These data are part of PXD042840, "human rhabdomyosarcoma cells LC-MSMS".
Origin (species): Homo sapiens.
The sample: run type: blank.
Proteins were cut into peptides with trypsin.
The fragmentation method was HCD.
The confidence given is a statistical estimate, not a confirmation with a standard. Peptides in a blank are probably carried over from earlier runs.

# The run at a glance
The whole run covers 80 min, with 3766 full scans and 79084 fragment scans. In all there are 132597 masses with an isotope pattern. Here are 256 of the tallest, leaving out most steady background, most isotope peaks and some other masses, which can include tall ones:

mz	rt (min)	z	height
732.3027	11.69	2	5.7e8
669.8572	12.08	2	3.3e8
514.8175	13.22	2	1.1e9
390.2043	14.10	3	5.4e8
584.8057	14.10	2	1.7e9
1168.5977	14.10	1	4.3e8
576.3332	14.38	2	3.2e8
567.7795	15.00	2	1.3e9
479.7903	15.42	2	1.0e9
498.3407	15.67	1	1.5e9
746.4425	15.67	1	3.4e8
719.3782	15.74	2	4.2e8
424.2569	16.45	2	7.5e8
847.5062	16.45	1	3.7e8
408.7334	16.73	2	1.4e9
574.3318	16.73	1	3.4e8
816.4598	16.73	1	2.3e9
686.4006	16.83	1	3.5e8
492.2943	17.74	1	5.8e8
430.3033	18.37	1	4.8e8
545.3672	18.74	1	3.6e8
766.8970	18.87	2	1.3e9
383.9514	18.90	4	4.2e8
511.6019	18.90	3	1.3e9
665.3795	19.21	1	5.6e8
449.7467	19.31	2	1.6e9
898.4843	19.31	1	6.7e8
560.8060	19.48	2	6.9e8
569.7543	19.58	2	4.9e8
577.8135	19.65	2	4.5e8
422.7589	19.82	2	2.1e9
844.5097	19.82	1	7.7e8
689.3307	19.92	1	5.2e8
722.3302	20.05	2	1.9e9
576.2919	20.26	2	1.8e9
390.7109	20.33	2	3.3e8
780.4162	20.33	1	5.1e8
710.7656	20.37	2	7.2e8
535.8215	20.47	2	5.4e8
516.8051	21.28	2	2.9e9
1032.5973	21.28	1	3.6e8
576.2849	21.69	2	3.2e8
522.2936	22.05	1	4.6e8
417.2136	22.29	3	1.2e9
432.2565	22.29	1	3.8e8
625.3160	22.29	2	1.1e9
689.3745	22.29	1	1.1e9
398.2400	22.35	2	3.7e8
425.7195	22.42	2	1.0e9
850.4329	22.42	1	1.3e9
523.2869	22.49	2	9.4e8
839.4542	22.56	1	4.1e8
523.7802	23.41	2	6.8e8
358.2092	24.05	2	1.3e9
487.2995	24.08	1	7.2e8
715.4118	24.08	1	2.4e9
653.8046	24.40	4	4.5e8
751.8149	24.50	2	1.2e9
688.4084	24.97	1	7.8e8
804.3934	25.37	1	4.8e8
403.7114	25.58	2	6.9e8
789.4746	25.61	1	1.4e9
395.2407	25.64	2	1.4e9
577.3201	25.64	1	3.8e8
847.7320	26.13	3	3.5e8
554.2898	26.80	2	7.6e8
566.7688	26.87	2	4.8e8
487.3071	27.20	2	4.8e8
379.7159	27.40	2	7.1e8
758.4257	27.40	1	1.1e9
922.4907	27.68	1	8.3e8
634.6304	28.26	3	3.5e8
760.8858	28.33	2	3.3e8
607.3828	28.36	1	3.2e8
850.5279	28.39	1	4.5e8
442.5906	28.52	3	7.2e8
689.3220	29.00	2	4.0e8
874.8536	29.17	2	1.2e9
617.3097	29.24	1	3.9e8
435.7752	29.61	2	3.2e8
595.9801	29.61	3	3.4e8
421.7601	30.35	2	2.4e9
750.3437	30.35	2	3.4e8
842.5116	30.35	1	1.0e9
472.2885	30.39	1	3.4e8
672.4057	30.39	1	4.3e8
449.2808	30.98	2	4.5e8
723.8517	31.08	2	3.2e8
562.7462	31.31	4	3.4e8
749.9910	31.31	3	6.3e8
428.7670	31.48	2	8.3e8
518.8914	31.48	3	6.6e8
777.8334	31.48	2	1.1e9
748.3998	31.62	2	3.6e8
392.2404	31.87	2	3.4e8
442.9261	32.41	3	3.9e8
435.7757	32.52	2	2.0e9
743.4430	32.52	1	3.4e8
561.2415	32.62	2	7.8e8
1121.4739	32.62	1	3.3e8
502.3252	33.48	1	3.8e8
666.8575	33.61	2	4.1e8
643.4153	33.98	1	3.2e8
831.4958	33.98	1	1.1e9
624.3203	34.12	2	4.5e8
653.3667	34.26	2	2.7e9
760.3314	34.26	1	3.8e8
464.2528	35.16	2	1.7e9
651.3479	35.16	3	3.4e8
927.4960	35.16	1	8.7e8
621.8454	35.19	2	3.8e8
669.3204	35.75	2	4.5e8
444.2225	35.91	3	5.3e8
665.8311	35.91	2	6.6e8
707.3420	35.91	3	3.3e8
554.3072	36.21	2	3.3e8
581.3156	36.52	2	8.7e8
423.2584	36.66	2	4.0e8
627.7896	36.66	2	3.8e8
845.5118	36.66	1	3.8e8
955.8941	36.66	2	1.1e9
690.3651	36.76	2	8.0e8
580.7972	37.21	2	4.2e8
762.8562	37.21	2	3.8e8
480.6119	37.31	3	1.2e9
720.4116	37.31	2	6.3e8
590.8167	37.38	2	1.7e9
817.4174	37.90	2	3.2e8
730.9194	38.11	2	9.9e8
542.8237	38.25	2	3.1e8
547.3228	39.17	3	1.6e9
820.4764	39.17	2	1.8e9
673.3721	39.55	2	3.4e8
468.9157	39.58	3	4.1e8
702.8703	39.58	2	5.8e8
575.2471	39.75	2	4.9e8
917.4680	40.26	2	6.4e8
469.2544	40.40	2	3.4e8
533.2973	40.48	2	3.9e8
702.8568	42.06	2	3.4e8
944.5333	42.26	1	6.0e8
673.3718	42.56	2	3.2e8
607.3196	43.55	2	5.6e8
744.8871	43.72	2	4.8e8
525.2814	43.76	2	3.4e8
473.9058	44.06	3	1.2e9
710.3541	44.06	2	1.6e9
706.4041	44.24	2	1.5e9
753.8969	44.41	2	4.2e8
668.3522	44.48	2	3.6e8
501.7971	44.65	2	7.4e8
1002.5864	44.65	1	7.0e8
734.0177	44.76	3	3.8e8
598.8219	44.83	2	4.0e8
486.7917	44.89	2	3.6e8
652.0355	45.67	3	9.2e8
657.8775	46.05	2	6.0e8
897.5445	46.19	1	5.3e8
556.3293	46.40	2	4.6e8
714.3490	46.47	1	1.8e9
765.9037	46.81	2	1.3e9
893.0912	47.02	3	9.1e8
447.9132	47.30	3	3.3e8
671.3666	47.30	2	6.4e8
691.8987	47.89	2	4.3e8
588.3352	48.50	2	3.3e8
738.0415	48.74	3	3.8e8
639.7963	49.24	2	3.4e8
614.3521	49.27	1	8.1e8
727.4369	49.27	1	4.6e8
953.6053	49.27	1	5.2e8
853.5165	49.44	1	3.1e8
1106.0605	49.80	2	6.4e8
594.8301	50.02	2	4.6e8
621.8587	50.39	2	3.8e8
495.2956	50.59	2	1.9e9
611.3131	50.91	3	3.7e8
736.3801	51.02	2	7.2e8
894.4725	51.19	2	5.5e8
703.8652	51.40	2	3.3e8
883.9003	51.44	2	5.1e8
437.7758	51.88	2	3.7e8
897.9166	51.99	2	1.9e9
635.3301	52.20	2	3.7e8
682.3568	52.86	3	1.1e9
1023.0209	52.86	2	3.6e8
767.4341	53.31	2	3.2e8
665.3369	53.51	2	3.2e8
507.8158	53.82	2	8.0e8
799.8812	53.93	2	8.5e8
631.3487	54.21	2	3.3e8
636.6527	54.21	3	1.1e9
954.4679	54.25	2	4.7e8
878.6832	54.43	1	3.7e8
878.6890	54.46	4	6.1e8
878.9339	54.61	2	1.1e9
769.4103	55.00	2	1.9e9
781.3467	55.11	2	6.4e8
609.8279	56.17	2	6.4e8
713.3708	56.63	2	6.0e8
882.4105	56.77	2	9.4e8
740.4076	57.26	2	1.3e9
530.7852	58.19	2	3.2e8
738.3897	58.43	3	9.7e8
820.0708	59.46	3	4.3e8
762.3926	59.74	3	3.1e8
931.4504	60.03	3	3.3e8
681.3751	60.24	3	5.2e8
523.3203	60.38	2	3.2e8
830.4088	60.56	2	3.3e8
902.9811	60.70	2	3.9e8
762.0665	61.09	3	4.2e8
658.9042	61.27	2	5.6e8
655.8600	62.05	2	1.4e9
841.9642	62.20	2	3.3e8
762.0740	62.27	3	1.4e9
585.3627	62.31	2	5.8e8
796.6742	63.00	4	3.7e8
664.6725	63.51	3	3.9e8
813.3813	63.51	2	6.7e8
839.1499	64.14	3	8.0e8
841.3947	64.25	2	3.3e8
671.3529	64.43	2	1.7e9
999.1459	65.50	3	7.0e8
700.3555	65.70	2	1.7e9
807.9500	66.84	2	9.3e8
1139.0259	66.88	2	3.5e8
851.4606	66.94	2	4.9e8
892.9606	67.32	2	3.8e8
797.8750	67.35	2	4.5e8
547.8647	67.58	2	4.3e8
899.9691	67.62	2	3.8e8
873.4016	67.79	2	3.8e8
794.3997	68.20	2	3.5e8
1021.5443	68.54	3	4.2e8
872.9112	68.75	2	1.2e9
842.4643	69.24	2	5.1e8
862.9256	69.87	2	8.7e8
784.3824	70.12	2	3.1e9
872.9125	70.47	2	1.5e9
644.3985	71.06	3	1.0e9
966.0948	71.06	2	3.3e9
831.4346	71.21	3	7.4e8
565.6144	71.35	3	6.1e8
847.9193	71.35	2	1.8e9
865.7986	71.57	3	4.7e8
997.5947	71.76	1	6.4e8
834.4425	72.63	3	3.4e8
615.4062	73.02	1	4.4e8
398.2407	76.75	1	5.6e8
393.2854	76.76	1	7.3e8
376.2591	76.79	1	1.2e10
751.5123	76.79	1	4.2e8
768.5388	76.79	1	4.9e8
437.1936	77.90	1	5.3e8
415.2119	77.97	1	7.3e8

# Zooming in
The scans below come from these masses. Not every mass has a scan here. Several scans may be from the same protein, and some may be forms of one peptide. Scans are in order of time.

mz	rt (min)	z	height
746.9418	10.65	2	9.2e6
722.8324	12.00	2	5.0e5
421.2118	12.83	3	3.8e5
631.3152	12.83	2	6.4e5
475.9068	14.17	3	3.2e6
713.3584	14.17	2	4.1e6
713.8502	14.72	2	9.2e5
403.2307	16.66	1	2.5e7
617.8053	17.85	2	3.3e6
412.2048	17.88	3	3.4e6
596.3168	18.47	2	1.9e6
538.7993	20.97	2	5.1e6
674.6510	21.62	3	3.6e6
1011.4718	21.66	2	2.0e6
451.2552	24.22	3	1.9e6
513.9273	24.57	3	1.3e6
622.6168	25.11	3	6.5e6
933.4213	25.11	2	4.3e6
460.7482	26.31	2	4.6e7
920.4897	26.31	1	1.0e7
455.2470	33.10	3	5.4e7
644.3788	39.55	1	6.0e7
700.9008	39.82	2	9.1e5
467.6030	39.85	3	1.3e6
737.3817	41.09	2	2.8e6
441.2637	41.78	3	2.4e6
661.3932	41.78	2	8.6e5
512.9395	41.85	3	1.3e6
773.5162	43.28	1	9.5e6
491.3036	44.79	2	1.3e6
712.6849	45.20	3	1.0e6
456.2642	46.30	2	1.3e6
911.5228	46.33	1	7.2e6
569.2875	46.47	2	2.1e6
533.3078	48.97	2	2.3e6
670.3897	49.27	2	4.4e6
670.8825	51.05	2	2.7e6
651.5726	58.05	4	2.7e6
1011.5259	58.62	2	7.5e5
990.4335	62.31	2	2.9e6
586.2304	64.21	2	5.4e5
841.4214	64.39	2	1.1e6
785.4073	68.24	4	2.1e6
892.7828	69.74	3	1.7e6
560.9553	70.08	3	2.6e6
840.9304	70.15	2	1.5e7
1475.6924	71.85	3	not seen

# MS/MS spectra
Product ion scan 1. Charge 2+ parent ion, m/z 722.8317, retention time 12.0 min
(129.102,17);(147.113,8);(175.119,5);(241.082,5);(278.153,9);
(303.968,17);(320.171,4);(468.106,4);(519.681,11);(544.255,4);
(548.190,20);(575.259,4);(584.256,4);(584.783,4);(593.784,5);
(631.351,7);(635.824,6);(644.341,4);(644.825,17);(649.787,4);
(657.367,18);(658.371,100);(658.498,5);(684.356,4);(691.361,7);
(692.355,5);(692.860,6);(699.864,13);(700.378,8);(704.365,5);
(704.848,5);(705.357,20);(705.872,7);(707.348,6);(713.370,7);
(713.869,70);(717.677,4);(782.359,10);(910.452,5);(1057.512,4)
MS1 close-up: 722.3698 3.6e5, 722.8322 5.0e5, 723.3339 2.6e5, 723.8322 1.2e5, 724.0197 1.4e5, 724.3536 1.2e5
Labelled peaks: y1 at 147.113, y2 at 278.153, y4 at 544.255, y6 at 782.359, y7 at 910.452, y8 at 1057.512, y9++ at 593.784, b9++ at 584.256, y1-H2O at 129.102, y9-H2O++ at 584.783, b2-H2O at 241.082, b9-H2O++ at 575.259
Candidate sequences:
* EEEFKTHHEMK: 90%
From: Bcl-2-associated transcription factor 1 (BCLAF1, Q9NYF8)

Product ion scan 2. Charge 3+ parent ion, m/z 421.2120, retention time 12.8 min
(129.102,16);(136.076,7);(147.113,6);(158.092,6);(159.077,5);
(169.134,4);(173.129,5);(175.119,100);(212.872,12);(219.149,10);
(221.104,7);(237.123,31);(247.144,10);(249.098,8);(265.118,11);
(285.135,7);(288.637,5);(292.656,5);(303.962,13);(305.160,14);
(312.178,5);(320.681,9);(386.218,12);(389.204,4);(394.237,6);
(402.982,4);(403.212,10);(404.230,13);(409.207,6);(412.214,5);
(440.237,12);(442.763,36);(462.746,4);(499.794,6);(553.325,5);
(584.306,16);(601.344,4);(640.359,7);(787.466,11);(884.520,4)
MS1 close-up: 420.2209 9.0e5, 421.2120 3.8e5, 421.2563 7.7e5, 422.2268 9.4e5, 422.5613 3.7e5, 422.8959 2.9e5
Labelled peaks: y1 at 175.119, y2 at 312.178, y3 at 440.237, y4 at 553.325, y5 at 640.359, y5++ at 320.681, y6++ at 389.204, y7++ at 462.746, y1-NH3 at 158.092
Candidate sequences:
* EAHFHSLQHR: 99%
From: Protein VCF1 (VCF1, Q969W3)

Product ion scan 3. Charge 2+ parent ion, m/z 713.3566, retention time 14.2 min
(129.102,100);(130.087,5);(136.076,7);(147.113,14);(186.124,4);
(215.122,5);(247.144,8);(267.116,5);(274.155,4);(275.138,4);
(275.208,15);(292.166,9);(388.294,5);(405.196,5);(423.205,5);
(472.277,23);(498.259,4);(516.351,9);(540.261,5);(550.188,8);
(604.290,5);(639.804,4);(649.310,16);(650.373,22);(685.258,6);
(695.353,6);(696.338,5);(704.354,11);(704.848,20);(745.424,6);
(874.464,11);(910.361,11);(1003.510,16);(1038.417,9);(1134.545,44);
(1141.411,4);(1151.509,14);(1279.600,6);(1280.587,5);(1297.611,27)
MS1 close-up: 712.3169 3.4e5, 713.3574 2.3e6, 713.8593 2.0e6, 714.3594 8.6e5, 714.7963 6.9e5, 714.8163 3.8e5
Labelled peaks: y1 at 147.113, y2 at 275.208, y3 at 388.294, y4 at 516.351, y6 at 745.424, y7 at 874.464, y8 at 1003.510, y9 at 1134.545, y10 at 1297.611, y10++ at 649.310, b2 at 292.166, b3 at 423.205, b7 at 910.361, b8 at 1038.417, b9 at 1151.509, b10 at 1279.600, y1-H2O at 129.102, y1-NH3 at 130.087, y10-NH3 at 1280.587, b2-H2O at 274.155, b2-NH3 at 275.138, b3-H2O at 405.196, prec-H2O++ at 704.354, prec-NH3++ at 704.848, imm. Y at 136.076
Candidate sequences:
* KYMEENDQLKK: 99%
From: B-cell receptor-associated protein 31 (BCAP31, P51572)

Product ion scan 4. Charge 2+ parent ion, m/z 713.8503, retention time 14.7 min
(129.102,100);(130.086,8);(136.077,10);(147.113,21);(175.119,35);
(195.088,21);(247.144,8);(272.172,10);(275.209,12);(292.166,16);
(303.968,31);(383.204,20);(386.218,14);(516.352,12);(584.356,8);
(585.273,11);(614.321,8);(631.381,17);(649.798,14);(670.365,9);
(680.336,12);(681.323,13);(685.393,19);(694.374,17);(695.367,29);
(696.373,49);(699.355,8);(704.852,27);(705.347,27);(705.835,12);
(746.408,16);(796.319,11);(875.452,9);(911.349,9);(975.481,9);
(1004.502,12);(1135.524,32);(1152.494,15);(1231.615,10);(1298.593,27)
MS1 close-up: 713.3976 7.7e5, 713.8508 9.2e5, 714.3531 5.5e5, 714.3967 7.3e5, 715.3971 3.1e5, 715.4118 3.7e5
Against scan 3, this peptide measures about 0.99 Da heavier. Recurring here: scan 3's b2, y1, y2 and y4. Moved by the same mass: that scan's b7 to 911.349, b9 to 1152.494, y6 to 746.408, y7 to 875.452, y8 to 1004.502.
Labelled peaks: y1 at 147.113, y2 at 275.209, y4 at 516.352, y5 at 631.381, y6 at 746.408, y7 at 875.452, y8 at 1004.502, y9 at 1135.524, y10 at 1298.593, y10++ at 649.798, b2 at 292.166, b6 at 796.319, b7 at 911.349, b9 at 1152.494, y1-H2O at 129.102, y1-NH3 at 130.086, prec-H2O++ at 704.852, prec-NH3++ at 705.347, imm. Y at 136.077
Candidate sequences:
* KYMEEN[Deamidated]DQLKK: 99%
From: B-cell receptor-associated protein 31 (BCAP31, P51572)

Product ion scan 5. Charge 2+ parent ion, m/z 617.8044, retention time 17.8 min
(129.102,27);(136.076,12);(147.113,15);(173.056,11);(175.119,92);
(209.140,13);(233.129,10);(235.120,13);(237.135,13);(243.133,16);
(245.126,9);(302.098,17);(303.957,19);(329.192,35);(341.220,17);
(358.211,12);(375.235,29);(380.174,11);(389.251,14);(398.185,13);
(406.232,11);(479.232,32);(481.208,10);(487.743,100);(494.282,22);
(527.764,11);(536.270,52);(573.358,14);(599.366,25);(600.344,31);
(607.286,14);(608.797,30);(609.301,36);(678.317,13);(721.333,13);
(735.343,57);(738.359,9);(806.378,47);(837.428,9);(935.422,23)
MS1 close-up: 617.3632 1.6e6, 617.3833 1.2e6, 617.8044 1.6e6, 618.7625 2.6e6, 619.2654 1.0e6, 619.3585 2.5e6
Labelled peaks: y1 at 175.119, y3 at 494.282, y4 at 609.301, y5 at 738.359, y6 at 837.428, y7++ at 487.743, y8++ at 536.270, b3 at 398.185, y5-NH3 at 721.333, y8-NH3++ at 527.764, b3-H2O at 380.174, b4-H2O at 479.232, a2 at 233.129, prec-H2O++ at 608.797, internal HV-CO at 209.140, internal PH at 235.120, internal HV at 237.135, internal HVED at 481.208, imm. Y at 136.076
Candidate sequences:
* YPHVEDYRR: 99%
From: Proteasome activator complex subunit 3 (PSME3, P61289)
Further peaks fit a co-eluting peptide: DGEEAGAYDGPR, charge 2, m/z 618.76; its peaks: b2 at 173.056, b3 at 302.098, y3 at 329.192, y5 at 607.286, y6 at 678.317, y7 at 735.343, y8 at 806.378, y9 at 935.422

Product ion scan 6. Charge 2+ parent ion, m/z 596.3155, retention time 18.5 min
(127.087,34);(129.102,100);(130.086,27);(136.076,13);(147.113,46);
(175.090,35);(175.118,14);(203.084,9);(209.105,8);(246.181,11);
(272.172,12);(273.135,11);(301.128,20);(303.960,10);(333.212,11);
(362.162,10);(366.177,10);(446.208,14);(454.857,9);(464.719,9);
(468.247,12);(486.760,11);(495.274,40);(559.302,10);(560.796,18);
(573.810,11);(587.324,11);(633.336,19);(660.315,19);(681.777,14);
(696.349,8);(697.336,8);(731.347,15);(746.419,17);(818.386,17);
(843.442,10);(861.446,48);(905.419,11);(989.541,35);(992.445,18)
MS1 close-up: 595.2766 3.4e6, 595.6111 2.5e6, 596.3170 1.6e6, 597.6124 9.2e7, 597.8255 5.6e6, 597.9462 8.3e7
Labelled peaks: y1 at 147.113, y2 at 246.181, y3 at 333.212, y5 at 633.336, y6 at 746.419, y7 at 861.446, y8 at 989.541, y8++ at 495.274, y9++ at 560.796, b2 at 203.084, b4 at 446.208, b6 at 696.349, y1-H2O at 129.102, y1-NH3 at 130.086, y7-H2O at 843.442, y8-NH3++ at 486.760, b8-H2O++ at 464.719, a2 at 175.090, internal HY-CO at 273.135, internal HY at 301.128, internal DIH at 366.177, imm. Y at 136.076
Candidate sequences:
* AMKDIHYSVK: 99%
From: Ribosome maturation protein SBDS (SBDS, Q9Y3A5)

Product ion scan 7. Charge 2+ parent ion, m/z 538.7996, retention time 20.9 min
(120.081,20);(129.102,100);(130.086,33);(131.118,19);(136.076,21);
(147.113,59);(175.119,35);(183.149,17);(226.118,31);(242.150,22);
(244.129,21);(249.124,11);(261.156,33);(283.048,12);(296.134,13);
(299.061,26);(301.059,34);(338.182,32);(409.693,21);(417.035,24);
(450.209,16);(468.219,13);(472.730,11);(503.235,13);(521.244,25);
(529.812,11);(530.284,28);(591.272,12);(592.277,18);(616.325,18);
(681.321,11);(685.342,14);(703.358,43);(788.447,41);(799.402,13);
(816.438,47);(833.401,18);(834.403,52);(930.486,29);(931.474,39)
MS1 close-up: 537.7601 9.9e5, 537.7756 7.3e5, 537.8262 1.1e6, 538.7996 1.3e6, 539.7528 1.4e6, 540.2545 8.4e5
Labelled peaks: y1 at 147.113, y2 at 261.156, b4 at 503.235, b5 at 616.325, b6 at 703.358, b7 at 816.438, b8 at 930.486, y1-H2O at 129.102, y1-NH3 at 130.086, y2-NH3 at 244.129, b6-H2O at 685.342, b7-NH3 at 799.402, a7 at 788.447, prec-NH3++ at 530.284
Candidate sequences:
* RMQSLSLNK: 99%
From: 28 kDa heat- and acid-stable phosphoprotein (PDAP1, Q13442)

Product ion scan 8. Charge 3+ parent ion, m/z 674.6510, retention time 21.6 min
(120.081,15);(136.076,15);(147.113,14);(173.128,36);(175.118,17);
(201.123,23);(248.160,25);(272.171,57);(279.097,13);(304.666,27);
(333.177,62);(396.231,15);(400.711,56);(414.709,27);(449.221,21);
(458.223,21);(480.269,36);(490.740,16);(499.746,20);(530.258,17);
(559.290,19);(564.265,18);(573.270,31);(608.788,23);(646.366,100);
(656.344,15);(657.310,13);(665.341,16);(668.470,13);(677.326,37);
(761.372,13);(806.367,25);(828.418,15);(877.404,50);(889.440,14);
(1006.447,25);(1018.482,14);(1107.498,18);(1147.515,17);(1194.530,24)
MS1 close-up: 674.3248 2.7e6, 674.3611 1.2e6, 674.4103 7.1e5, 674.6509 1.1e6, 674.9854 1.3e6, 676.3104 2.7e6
Labelled peaks: y1 at 175.118, y2 at 272.171, y4 at 530.258, y5 at 677.326, y6 at 806.367, y7 at 877.404, y8 at 1006.447, y9 at 1107.498, y10 at 1194.530, b4 at 480.269, b5++ at 304.666, b6 at 665.341, b6++ at 333.177, b7 at 828.418, b7++ at 414.709, b8++ at 458.223, b10++ at 573.270, b11++ at 608.788, b2-NH3++ at 120.081, b8-H2O++ at 449.221, b9-H2O++ at 499.746, b10-H2O++ at 564.265, imm. Y at 136.076
Candidate sequences:
* RVSHQGYSTEAEFEEPR: 99%
From: Alpha-2-macroglobulin receptor-associated protein (LRPAP1, P30533)

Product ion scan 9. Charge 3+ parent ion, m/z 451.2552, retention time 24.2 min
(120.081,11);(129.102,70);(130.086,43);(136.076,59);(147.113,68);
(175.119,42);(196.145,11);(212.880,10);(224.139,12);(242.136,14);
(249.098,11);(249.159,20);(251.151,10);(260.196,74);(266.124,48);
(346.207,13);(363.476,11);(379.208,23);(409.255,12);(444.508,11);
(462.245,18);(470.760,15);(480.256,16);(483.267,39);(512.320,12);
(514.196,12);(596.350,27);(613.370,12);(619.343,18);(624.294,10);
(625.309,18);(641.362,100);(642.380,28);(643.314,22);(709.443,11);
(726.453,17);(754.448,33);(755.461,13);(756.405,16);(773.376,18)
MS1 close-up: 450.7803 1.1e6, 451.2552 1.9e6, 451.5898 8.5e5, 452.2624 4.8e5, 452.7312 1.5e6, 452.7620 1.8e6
Labelled peaks: y1 at 147.113, y3 at 346.207, y4 at 483.267, y4++ at 242.136, y5 at 596.350, b2 at 266.124, b3 at 379.208, b4 at 480.256, b5 at 643.314, b6 at 756.405, y1-H2O at 129.102, y1-NH3 at 130.086, b2-NH3 at 249.098, b4-H2O at 462.245, b5-H2O at 625.309, internal IH at 251.151, imm. Y at 136.076
Candidate sequences:
* HQITYLIHQAK: 99%
From: Proline-rich protein PRCC (PRCC, Q92733)

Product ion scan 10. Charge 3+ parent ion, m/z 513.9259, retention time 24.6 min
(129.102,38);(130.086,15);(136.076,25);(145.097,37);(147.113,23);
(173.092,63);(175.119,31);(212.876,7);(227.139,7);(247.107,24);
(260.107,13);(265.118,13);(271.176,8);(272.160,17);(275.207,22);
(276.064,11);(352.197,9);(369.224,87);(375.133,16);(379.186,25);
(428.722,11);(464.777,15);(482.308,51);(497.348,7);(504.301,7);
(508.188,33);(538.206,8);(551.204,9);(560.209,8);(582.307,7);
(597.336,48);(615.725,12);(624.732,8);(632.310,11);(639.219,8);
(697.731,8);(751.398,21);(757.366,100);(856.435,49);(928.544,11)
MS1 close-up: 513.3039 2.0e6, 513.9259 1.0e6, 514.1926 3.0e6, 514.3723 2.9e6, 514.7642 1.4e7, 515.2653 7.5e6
Labelled peaks: y1 at 175.119, y4 at 582.307, y10++ at 632.310, y2-NH3 at 271.176, imm. Y at 136.076
Candidate sequences:
* LYHEADKTYMLR: 90%
From: TIP41-like protein (TIPRL, O75663)
Further peaks fit a co-eluting peptide: TAVC[Carbamidomethyl]DIPPR, charge 2, m/z 514.76; its peaks: b2 at 173.092, b3 at 272.160, y3 at 369.224, y4 at 482.308, y5 at 597.336, y6 at 757.366, y7 at 856.435

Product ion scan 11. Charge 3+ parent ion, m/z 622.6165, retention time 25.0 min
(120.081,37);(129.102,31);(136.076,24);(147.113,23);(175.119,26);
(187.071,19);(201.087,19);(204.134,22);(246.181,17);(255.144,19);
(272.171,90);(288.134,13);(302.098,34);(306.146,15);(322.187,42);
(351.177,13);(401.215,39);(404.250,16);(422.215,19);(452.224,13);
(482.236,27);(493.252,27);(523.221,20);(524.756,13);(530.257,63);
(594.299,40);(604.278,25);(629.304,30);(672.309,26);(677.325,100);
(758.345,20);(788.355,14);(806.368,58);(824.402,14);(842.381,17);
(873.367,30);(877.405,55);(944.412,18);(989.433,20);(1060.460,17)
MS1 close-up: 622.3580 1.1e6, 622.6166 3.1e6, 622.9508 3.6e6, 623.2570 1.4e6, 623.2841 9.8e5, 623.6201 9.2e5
Compared with scan 8, the neutral mass is about 156.10 Da lighter. The peaks in common include scan 8's y1, y2, y4, y5, y6 and y7. Shifted by that mass: scan 8's b7 to 672.309 (b6 here).
Labelled peaks: y1 at 175.119, y2 at 272.171, y3 at 401.215, y4 at 530.257, y5 at 677.325, y6 at 806.368, y7 at 877.405, b4 at 452.224, b6 at 672.309, b9 at 989.433, b10 at 1060.460, y2-NH3 at 255.144, y6-H2O at 788.355, b8-H2O at 842.381, internal EA at 201.087, imm. F at 120.081, imm. Y at 136.076
Candidate sequences:
* VSHQGYSTEAEFEEPR: 99%
From: Alpha-2-macroglobulin receptor-associated protein (LRPAP1, P30533)
Further peaks fit a co-eluting peptide: ADDADEFGYSR, charge 2, m/z 623.26; its peaks: b2 at 187.071, b3 at 302.098, y4 at 482.236, y5 at 629.304, y6 at 758.345, y8 at 944.412

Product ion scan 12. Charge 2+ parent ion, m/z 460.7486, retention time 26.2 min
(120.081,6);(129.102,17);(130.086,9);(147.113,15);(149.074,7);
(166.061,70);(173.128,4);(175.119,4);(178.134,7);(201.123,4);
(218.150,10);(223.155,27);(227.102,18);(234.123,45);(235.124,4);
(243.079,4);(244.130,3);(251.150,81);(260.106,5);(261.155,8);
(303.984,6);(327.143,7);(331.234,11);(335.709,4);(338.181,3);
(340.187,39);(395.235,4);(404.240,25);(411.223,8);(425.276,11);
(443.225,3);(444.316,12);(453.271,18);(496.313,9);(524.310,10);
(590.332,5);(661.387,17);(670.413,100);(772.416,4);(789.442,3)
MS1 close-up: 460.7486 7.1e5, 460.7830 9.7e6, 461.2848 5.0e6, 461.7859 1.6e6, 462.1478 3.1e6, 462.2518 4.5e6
Labelled peaks: y1 at 147.113, y2 at 261.155, y6 at 661.387, y7 at 789.442, b2 at 260.106, y1-H2O at 129.102, y1-NH3 at 130.086, y2-NH3 at 244.130, y7-NH3 at 772.416, b2-NH3 at 243.079
Candidate sequences:
* MQSLSLNK: 90%
From: 28 kDa heat- and acid-stable phosphoprotein (PDAP1, Q13442)
Further peaks fit a co-eluting peptide: IHPELLAK, charge 2, m/z 460.78; its peaks: y2 at 218.150, b2 at 251.150, y3 at 331.234, y4 at 444.316, b5 at 590.332, y6 at 670.413

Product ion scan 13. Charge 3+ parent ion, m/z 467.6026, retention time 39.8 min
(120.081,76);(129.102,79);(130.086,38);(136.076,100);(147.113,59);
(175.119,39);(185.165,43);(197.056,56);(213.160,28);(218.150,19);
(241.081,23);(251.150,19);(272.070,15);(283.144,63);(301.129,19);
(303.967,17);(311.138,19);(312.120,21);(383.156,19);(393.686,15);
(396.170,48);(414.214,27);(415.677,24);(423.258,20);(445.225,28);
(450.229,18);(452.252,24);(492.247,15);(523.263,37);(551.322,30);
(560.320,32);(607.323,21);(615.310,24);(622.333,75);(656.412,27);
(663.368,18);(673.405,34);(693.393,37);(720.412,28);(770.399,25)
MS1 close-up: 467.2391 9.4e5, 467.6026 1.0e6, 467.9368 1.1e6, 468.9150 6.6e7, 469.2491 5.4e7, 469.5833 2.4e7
Labelled peaks: y1 at 147.113, y3 at 423.258, y4 at 560.320, y5 at 673.405, b6 at 615.310, y1-H2O at 129.102, y1-NH3 at 130.086, internal IHY at 414.214, imm. Y at 136.076
Candidate sequences:
* KSDVNAIIHYLK: 90%
From: Antiviral innate immune response effector IFIT1 (IFIT1, P09914)

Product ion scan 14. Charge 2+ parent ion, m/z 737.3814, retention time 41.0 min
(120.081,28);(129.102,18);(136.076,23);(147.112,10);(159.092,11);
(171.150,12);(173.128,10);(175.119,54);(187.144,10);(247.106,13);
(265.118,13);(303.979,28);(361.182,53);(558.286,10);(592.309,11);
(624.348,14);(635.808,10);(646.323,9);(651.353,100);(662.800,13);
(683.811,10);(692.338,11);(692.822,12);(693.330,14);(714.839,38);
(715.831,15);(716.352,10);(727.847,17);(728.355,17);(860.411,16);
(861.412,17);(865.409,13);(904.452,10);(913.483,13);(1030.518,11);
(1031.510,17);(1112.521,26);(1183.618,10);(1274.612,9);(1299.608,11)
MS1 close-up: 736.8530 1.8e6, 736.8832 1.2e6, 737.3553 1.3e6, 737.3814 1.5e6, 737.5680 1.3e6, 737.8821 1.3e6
Labelled peaks: y1 at 147.112, y5 at 558.286, y7 at 716.352, y9 at 860.411, y11 at 1030.518, y1-H2O at 129.102, b7-H2O at 651.353, a2 at 171.150, imm. W at 159.092, y9 isotope at 861.412
Candidate sequences:
* VVGWGLGSASPEGQK at M+2: 75%
* something else: 25%
From: Cancer/testis antigen 2 (CTAG2, O75638), if the peptide is right

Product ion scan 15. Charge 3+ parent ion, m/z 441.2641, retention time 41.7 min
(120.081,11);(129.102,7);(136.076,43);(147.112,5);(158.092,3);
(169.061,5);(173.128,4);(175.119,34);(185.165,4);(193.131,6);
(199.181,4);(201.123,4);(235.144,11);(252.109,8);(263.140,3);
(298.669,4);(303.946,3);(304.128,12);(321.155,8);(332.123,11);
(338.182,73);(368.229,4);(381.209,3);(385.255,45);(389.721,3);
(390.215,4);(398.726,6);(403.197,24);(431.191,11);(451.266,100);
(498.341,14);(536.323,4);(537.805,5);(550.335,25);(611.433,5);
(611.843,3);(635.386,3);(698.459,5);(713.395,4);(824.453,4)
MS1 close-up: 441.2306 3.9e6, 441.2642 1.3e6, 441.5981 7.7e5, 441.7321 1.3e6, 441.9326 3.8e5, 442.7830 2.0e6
Labelled peaks: y1 at 175.119, y3 at 385.255, y3++ at 193.131, y4 at 498.341, y5 at 611.433, y6 at 698.459, b2 at 252.109, b7 at 824.453, y1-NH3 at 158.092, y3-NH3 at 368.229, imm. F at 120.081
Candidate sequences:
* NHKPFSLLPLR: 99%
From: Antiviral innate immune response effector IFIT1 (IFIT1, P09914)

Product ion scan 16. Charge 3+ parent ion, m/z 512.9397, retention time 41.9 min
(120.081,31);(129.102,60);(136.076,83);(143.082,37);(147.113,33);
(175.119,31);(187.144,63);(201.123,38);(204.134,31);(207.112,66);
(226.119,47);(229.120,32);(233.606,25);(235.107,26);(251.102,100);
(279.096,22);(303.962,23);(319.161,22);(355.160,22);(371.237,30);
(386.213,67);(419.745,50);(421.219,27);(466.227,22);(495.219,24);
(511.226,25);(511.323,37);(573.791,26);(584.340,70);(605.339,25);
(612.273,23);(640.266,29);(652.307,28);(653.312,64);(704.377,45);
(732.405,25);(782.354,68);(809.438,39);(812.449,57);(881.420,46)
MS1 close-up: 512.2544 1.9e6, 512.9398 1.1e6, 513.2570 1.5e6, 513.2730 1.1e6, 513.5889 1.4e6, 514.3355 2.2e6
Labelled peaks: y1 at 175.119, y3 at 386.213, y5 at 612.273, b6 at 584.340, b8 at 812.449, y4-NH3++ at 233.606
Candidate sequences:
* KGVEGLIDIEN[Ammonia-loss]PNR: 40%
* something else: 60%
From: 28 kDa heat- and acid-stable phosphoprotein (PDAP1, Q13442), if the peptide is right

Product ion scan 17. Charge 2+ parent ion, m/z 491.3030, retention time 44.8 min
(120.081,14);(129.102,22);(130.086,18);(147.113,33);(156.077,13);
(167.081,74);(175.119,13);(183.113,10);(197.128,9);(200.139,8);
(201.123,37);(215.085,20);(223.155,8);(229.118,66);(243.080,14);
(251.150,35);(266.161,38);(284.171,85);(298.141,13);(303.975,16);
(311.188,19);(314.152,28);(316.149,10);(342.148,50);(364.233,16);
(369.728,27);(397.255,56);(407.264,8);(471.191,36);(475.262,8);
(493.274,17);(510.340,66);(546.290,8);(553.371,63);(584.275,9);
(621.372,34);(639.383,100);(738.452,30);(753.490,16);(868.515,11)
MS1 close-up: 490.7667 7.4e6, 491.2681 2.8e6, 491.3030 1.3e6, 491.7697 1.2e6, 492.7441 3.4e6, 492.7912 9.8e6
Labelled peaks: y1 at 147.113, y5 at 553.371, y7 at 753.490, y8 at 868.515, b2 at 229.118, b3 at 316.149, y1-H2O at 129.102, y1-NH3 at 130.086, b3-H2O at 298.141, a2 at 201.123, internal LPPV at 407.264
Candidate sequences:
* LDSLPPVIK: 99%
From: Nucleoporin Nup37 (NUP37, Q8NFH4)

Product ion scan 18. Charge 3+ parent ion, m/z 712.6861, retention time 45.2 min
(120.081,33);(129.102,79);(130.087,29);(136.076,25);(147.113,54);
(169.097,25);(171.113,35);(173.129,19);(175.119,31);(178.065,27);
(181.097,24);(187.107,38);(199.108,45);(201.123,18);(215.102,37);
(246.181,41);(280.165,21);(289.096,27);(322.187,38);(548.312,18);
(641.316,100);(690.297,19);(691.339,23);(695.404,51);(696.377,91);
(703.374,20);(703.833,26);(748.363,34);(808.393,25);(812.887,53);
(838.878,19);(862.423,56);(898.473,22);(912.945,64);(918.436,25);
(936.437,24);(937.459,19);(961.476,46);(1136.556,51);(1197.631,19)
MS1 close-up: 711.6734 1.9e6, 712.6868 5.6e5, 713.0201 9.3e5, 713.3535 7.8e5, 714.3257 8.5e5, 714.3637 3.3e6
Labelled peaks: y1 at 147.113, y2 at 246.181, y11++ at 691.339, y12++ at 748.363, y13++ at 812.887, y14++ at 862.423, y15++ at 912.945, y16++ at 961.476, b2 at 215.102, b6 at 641.316, y1-H2O at 129.102, y1-NH3 at 130.087, a2 at 187.107, internal PT-CO at 171.113, internal TV-CO at 173.129, internal PT-H2O at 181.097, internal PT at 199.108, internal TV at 201.123, imm. F at 120.081
Candidate sequences:
* VDPTVENEETFMNRVEVK: 90%
From: Mortality factor 4-like protein 1 (MORF4L1, Q9UBU8)

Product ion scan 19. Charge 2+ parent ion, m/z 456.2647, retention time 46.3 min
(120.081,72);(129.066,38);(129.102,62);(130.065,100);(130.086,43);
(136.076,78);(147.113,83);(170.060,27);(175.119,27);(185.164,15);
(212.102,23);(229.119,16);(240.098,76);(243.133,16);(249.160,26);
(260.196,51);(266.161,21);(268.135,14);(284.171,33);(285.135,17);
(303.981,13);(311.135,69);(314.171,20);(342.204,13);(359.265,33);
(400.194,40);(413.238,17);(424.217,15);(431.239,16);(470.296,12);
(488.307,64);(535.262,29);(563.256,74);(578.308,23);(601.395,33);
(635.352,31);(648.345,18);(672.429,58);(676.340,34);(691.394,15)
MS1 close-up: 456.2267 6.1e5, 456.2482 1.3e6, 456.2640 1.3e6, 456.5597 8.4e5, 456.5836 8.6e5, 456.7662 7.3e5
Labelled peaks: y1 at 147.113, y2 at 260.196, y3 at 359.265, y4 at 488.307, y5 at 601.395, y6 at 672.429, b2 at 240.098, b3 at 311.135, b4 at 424.217, y1-H2O at 129.102, y1-NH3 at 130.086, y4-H2O at 470.296, a2 at 212.102, internal ALE at 314.171, internal LEV at 342.204, internal ALEV at 413.238
Candidate sequences:
* [Gln->pyro-Glu]-QQALEVIK: 99%
From: Ribosome maturation protein SBDS (SBDS, Q9Y3A5)

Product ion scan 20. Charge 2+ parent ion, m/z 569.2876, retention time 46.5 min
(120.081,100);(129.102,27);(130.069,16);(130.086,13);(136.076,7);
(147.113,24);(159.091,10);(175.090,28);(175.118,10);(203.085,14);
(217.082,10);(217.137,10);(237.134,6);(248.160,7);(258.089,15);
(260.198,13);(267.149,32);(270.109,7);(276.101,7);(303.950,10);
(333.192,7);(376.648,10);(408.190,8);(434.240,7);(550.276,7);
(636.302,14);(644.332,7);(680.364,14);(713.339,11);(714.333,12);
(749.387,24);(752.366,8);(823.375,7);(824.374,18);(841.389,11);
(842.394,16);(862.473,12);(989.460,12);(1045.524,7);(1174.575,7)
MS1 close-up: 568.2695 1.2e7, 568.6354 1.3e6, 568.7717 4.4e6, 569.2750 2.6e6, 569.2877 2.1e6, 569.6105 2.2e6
Labelled peaks: y1 at 147.113, y2 at 248.160, y3 at 408.190, y5 at 636.302, y6 at 749.387, y7 at 862.473, b3 at 276.101, y1-H2O at 129.102, y1-NH3 at 130.086, b3-H2O at 258.089
Candidate sequences:
* GSMILDIC[Carbamidomethyl]TK: 99%
From: Complement C3 (C3, Q2UVX4, Bos taurus), a common contaminant

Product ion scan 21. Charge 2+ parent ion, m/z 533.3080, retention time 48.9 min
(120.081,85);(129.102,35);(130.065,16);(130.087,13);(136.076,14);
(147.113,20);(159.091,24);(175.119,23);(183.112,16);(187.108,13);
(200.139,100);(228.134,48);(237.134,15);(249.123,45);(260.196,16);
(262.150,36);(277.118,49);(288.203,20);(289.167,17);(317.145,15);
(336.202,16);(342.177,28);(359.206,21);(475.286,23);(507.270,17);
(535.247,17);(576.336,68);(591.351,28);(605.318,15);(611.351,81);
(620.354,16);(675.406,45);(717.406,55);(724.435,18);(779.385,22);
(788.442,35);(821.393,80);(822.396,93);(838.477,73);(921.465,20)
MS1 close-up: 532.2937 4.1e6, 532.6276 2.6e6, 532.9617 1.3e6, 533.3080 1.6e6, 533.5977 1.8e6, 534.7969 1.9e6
Labelled peaks: y1 at 175.119, y5 at 611.351, y6 at 724.435, y7 at 838.477, b2 at 228.134, b3 at 342.177, a2 at 200.139
Candidate sequences:
* NINLPEIPR: 99%
From: Isoform C15orf38-AP3S2 of Arpin (ARPIN, Q7Z6K5-2) (or a close relative)
Further peaks fit a co-eluting peptide: FRGPFTDVVTTNLK, charge 3, m/z 532.29; its peaks: y1 at 147.113, y2 at 260.196, y4 at 475.286, y5 at 576.336, b5 at 605.318, y6 at 675.406, b7 at 821.393

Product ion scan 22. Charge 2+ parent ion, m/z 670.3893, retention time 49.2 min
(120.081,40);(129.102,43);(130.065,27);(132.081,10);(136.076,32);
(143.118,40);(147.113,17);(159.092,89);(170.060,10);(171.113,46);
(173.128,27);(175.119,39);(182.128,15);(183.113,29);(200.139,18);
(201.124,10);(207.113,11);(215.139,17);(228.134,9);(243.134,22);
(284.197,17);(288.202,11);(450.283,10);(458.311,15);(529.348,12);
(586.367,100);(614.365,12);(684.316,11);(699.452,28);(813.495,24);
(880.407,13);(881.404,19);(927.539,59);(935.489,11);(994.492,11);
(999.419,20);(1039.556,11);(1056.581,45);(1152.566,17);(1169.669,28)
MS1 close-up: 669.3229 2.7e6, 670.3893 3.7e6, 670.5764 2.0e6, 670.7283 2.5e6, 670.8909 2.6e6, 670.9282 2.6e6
Labelled peaks: y1 at 175.119, y2 at 288.202, y4 at 458.311, y5 at 529.348, y6 at 586.367, y7 at 699.452, y8 at 813.495, y9 at 927.539, y10 at 1056.581, y11 at 1169.669, b2 at 171.113, b3 at 284.197, y10-NH3 at 1039.556, b10-H2O at 935.489, a2 at 143.118, internal NL-CO at 200.139, internal LE-CO at 215.139, internal NL at 228.134, internal LE at 243.134
Candidate sequences:
* AVLENNLGAAVLR: 99%
From: Methionine adenosyltransferase 2 subunit beta (MAT2B, Q9NZL9)

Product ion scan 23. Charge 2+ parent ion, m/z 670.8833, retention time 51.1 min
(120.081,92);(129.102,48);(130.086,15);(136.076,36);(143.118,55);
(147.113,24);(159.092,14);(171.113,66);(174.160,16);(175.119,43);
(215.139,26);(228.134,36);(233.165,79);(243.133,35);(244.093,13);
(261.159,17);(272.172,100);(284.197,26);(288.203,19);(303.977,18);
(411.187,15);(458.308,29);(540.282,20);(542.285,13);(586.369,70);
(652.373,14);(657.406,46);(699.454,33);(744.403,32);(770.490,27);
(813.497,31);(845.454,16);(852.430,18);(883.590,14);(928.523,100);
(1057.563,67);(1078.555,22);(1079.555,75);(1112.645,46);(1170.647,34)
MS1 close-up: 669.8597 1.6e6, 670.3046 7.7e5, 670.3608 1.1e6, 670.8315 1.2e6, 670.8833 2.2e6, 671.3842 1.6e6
Compared with scan 22, this peptide measures about 0.99 Da heavier. The peaks in common include that scan's b2, b3, y1, y2, y4, y6, y7 and y8. Moved by the same mass: scan 22's y9 to 928.523, y10 to 1057.563, y11 to 1170.647.
Labelled peaks: y1 at 175.119, y2 at 288.203, y4 at 458.308, y6 at 586.369, y7 at 699.454, y8 at 813.497, y9 at 928.523, y10 at 1057.563, y11 at 1170.647, b2 at 171.113, b3 at 284.197, a2 at 143.118
Candidate sequences:
* AVLEN[Deamidated]NLGAAVLR: 95%
From: Methionine adenosyltransferase 2 subunit beta (MAT2B, Q9NZL9)

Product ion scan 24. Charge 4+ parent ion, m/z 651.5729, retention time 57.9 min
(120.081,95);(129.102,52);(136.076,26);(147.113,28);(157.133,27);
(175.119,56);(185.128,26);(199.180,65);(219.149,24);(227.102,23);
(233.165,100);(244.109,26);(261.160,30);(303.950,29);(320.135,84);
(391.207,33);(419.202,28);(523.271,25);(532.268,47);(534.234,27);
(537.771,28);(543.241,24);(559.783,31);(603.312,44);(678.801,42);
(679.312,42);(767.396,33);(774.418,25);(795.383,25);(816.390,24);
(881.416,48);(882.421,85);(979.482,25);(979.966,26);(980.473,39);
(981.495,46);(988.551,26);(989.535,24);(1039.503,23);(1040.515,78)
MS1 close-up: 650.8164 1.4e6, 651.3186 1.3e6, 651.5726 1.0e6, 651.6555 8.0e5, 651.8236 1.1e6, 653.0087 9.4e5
Labelled peaks: y1 at 175.119, y4 at 532.268, y6 at 816.390, y14++ at 881.416, y16++ at 979.482, a2 at 199.180, imm. F at 120.081, imm. Y at 136.076
Candidate sequences:
* LLC[Carbamidomethyl]MKPVVEETMQDIHFHYGR: 90%
From: Antiviral innate immune response effector IFIT1 (IFIT1, P09914)

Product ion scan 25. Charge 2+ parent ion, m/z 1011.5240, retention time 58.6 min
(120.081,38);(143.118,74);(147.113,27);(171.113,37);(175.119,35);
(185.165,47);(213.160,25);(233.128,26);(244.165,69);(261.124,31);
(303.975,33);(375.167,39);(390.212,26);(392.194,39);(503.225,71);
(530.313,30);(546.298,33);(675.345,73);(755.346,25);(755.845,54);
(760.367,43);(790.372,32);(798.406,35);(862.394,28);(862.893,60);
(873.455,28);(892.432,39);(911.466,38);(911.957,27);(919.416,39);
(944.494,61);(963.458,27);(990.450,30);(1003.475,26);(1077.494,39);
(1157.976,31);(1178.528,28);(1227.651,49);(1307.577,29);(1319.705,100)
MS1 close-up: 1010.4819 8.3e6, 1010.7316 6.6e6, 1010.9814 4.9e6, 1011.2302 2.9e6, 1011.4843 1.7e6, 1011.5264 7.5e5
Labelled peaks: none
Candidate sequences: unidentified

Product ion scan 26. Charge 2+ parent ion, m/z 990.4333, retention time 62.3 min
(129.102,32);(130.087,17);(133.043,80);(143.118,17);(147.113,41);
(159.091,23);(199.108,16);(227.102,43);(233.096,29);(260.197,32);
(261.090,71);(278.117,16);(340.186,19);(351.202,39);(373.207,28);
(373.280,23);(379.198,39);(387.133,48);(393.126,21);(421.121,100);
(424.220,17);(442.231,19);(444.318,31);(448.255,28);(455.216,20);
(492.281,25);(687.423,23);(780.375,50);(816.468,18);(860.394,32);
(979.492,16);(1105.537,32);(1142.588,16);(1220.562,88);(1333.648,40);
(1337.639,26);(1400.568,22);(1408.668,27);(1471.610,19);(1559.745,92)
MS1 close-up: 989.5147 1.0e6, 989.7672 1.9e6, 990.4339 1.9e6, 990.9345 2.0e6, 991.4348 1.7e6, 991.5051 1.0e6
Labelled peaks: y1 at 147.113, y2 at 260.197, y3 at 373.280, y4 at 444.318, y6 at 687.423, y7 at 816.468, y9 at 1105.537, y10 at 1220.562, y11 at 1333.648, y13 at 1559.745, y13++ at 780.375, y14++ at 860.394, b2 at 261.090, b3 at 421.121, y1-H2O at 129.102, y1-NH3 at 130.087, a2 at 233.096, a3 at 393.126, internal PE-CO at 199.108, internal PE at 227.102, internal PEI at 340.186, internal EC[Carbamidomethyl]P at 387.133, internal PEID at 455.216, imm. C(cam) at 133.043, imm. W at 159.091
Candidate sequences:
* MEC[Carbamidomethyl]PEIDC[Carbamidomethyl]EEGWALLK: 99%
From: Antiviral innate immune response effector IFIT1 (IFIT1, P09914)

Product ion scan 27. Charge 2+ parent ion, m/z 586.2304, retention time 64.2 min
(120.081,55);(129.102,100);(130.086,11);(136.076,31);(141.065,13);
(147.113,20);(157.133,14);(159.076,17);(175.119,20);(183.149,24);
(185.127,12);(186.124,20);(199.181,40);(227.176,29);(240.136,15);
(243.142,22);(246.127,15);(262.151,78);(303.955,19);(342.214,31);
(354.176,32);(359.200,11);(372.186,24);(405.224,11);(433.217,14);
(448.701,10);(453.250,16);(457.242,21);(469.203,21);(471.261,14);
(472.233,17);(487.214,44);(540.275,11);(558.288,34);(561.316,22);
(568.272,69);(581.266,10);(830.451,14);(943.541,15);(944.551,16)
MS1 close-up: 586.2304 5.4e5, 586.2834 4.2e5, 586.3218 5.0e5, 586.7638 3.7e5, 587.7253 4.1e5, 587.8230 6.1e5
Labelled peaks: y1 at 175.119, y2 at 262.151, y3 at 359.200, imm. F at 120.081
Candidate sequences:
* ENDC[Carbamidomethyl]M[Oxidation]FPSR: 90%
From: Protein O-glucosyltransferase 1 (POGLUT1, Q8NBL1)

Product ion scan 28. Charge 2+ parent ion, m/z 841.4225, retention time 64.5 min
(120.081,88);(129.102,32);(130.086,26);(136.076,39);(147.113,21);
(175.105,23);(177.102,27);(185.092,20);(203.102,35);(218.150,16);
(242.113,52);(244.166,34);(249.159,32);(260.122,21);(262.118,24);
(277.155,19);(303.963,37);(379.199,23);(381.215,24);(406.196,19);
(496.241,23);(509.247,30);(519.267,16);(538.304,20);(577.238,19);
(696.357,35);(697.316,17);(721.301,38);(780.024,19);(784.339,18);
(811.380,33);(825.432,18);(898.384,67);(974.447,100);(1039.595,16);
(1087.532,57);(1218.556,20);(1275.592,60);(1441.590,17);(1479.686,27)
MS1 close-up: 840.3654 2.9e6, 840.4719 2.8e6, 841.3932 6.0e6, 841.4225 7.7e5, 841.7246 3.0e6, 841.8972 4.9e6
Labelled peaks: y1 at 147.113, y2 at 244.166, y4 at 538.304, y1-H2O at 129.102, y1-NH3 at 130.086, imm. F at 120.081
Candidate sequences:
* ITSEAEDLVAN[Deamidated]FFPK: 40%
* something else: 60%
From: Proteasome activator complex subunit 3 (PSME3, P61289), if the peptide is right

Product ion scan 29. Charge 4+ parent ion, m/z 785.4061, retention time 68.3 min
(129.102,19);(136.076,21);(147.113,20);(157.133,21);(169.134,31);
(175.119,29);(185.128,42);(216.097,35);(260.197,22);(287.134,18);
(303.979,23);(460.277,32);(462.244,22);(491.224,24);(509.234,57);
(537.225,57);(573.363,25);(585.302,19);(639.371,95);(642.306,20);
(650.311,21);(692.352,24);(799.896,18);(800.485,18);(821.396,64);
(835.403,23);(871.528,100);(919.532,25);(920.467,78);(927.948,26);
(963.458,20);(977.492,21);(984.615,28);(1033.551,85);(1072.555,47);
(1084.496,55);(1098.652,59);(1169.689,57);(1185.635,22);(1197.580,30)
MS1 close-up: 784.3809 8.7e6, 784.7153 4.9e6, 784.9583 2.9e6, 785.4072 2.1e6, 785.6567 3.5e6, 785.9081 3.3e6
Labelled peaks: y1 at 175.119, y5 at 642.306, y11 at 1084.496, y12 at 1197.580, y16++ at 799.896, y17++ at 835.403, y19++ at 927.948, y20++ at 977.492, b10 at 1072.555, b11 at 1185.635
Candidate sequences:
* SDITKLEVDAIVNAANSSLLGGGGVDGC[Carbamidomethyl]IHR: 90%
From: ADP-ribose glycohydrolase MACROD1 (MACROD1, Q9BQ69)

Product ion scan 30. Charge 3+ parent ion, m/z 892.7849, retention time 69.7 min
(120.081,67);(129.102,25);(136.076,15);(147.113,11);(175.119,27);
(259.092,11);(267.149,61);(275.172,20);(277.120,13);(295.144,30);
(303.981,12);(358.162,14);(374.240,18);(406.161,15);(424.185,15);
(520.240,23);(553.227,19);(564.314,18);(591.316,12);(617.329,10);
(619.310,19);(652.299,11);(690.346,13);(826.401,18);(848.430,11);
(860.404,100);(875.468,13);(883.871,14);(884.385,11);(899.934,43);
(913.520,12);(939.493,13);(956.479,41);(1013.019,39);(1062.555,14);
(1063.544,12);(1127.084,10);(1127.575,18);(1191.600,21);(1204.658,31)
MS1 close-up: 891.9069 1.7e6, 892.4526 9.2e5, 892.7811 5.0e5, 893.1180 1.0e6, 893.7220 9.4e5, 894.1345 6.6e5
Labelled peaks: y1 at 147.113, y9 at 913.520, y15++ at 826.401, y16++ at 899.934, y17++ at 956.479, y18++ at 1013.019, y19++ at 1062.555, y20++ at 1127.084, y21++ at 1191.600, b2 at 295.144, b3 at 424.185, b4 at 553.227, b5 at 652.299, y1-H2O at 129.102, a2 at 267.149, internal EE at 259.092, internal FE at 277.120, internal EEV at 358.162, internal FEE at 406.161, imm. F at 120.081
Candidate sequences:
* FFEEVLLFEDELHDHGVSSLSVK: 90%
From: TIP41-like protein (TIPRL, O75663)

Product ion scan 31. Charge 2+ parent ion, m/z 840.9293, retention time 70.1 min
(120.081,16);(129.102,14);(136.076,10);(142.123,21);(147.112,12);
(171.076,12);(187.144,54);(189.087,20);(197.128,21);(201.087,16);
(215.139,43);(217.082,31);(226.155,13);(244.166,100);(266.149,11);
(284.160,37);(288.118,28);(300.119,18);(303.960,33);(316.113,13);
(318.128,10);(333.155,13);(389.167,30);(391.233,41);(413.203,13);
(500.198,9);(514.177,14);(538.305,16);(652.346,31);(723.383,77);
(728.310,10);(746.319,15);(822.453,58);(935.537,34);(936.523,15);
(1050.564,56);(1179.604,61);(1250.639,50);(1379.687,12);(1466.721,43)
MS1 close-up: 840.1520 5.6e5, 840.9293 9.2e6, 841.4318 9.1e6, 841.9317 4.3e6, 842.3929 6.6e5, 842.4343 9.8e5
Labelled peaks: y1 at 147.112, y2 at 244.166, y3 at 391.233, y4 at 538.305, y5 at 652.346, y6 at 723.383, y7 at 822.453, y8 at 935.537, y9 at 1050.564, y10 at 1179.604, y11 at 1250.639, y12 at 1379.687, y13 at 1466.721, b2 at 215.139, b7 at 746.319, y1-H2O at 129.102, y2-H2O at 226.155, b2-H2O at 197.128, b3-H2O at 284.160, b4-H2O at 413.203, b7-H2O at 728.310, a2 at 187.144, internal TS-H2O at 171.076, internal TS at 189.087, internal EA at 201.087, internal SE at 217.082, internal SEA at 288.118, internal TSE-H2O at 300.119, internal AED at 316.113, internal TSE at 318.128, internal ANF at 333.155, internal TSEA at 389.167, imm. F at 120.081
Candidate sequences:
* ITSEAEDLVANFFPK: 99%
From: Proteasome activator complex subunit 3 (PSME3, P61289)

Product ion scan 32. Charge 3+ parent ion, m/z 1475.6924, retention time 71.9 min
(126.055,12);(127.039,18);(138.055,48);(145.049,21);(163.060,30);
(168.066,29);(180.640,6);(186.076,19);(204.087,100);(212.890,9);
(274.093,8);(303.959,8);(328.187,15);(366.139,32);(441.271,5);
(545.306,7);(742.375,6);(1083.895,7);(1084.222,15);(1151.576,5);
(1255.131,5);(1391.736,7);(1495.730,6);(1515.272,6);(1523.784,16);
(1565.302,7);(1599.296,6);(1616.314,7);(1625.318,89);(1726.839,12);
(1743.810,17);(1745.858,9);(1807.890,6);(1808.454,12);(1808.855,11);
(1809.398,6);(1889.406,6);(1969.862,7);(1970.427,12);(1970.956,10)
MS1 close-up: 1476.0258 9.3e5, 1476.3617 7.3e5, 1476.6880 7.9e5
Labelled peaks: none
Candidate sequences: no reliable match

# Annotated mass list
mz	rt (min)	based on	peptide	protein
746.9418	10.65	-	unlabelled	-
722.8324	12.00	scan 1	EEEFKTHHEMK	BCLAF1
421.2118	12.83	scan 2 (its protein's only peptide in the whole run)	EAHFHSLQHR	VCF1 (rests on one peptide)
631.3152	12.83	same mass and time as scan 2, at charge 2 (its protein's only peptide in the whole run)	EAHFHSLQHR	VCF1 (rests on one peptide)
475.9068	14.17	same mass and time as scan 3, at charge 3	KYMEENDQLKK	BCAP31
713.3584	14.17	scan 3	KYMEENDQLKK	BCAP31
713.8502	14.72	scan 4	KYMEEN[Deamidated]DQLKK	BCAP31
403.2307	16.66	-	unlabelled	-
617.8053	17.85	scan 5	YPHVEDYRR	PSME3
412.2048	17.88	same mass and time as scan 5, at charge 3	YPHVEDYRR	PSME3
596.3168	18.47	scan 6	AMKDIHYSVK	SBDS
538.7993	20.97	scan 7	RMQSLSLNK	PDAP1
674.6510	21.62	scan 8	RVSHQGYSTEAEFEEPR	LRPAP1
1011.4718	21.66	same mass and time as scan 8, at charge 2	RVSHQGYSTEAEFEEPR	LRPAP1
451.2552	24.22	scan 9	HQITYLIHQAK	PRCC
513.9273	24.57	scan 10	LYHEADKTYMLR	TIPRL
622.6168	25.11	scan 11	VSHQGYSTEAEFEEPR	LRPAP1
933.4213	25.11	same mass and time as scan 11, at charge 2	VSHQGYSTEAEFEEPR	LRPAP1
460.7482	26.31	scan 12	MQSLSLNK	PDAP1
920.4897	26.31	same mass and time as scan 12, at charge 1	MQSLSLNK	PDAP1
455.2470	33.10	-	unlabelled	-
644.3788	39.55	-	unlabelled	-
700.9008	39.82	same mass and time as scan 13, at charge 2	KSDVNAIIHYLK	IFIT1
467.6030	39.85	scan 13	KSDVNAIIHYLK	IFIT1
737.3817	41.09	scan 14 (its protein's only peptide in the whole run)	VVGWGLGSASPEGQK at M+2 (uncertain)	CTAG2, if the peptide is right (rests on one peptide)
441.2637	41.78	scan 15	NHKPFSLLPLR	IFIT1
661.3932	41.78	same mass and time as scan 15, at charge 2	NHKPFSLLPLR	IFIT1
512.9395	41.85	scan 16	KGVEGLIDIEN[Ammonia-loss]PNR (only a guess)	PDAP1, if the peptide is right
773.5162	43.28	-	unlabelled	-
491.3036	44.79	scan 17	LDSLPPVIK	NUP37
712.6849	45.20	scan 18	VDPTVENEETFMNRVEVK	MORF4L1
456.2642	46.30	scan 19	[Gln->pyro-Glu]-QQALEVIK	SBDS
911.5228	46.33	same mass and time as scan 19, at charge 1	[Gln->pyro-Glu]-QQALEVIK	SBDS
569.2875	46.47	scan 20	GSMILDIC[Carbamidomethyl]TK	C3 of Bos taurus, a contaminant
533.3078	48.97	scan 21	NINLPEIPR	ARPIN (or a close relative)
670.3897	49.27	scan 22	AVLENNLGAAVLR	MAT2B
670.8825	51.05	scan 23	AVLEN[Deamidated]NLGAAVLR	MAT2B
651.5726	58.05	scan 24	LLC[Carbamidomethyl]MKPVVEETMQDIHFHYGR	IFIT1
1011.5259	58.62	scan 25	unlabelled	-
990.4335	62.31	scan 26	MEC[Carbamidomethyl]PEIDC[Carbamidomethyl]EEGWALLK	IFIT1
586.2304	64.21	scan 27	ENDC[Carbamidomethyl]M[Oxidation]FPSR	POGLUT1
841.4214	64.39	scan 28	ITSEAEDLVAN[Deamidated]FFPK (only a guess)	PSME3, if the peptide is right
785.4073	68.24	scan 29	SDITKLEVDAIVNAANSSLLGGGGVDGC[Carbamidomethyl]IHR	MACROD1
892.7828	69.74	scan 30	FFEEVLLFEDELHDHGVSSLSVK	TIPRL
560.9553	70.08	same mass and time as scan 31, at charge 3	ITSEAEDLVANFFPK	PSME3
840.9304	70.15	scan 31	ITSEAEDLVANFFPK	PSME3
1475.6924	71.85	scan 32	unlabelled	-

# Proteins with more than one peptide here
- Scans 5 and 31: 2 peptides of Proteasome activator complex subunit 3 (PSME3, P61289). These scans cover residues 22-36 and 196-204 of its 254 residues. Scan 28 may belong here too.
- Scans 6 and 19: 2 peptides of Ribosome maturation protein SBDS (SBDS, Q9Y3A5). These scans cover residues 136-145 and 152-159 of its 250 residues.
- Scans 7 and 12: 2 peptides of 28 kDa heat- and acid-stable phosphoprotein (PDAP1, Q13442). These scans cover residues 173-181 of its 181 residues. Scan 16 may belong here too.
- Scans 8 and 11: 2 peptides of Alpha-2-macroglobulin receptor-associated protein (LRPAP1, P30533). These scans cover residues 240-256 of its 357 residues.
- Scans 10 and 30: 2 peptides of TIP41-like protein (TIPRL, O75663). These scans cover residues 149-171 and 201-212 of its 272 residues.
- Scans 13, 15, 24 and 26: 4 peptides of Antiviral innate immune response effector IFIT1 (IFIT1, P09914). These scans cover residues 136-151, 197-207, 366-386 and 393-404 of its 478 residues.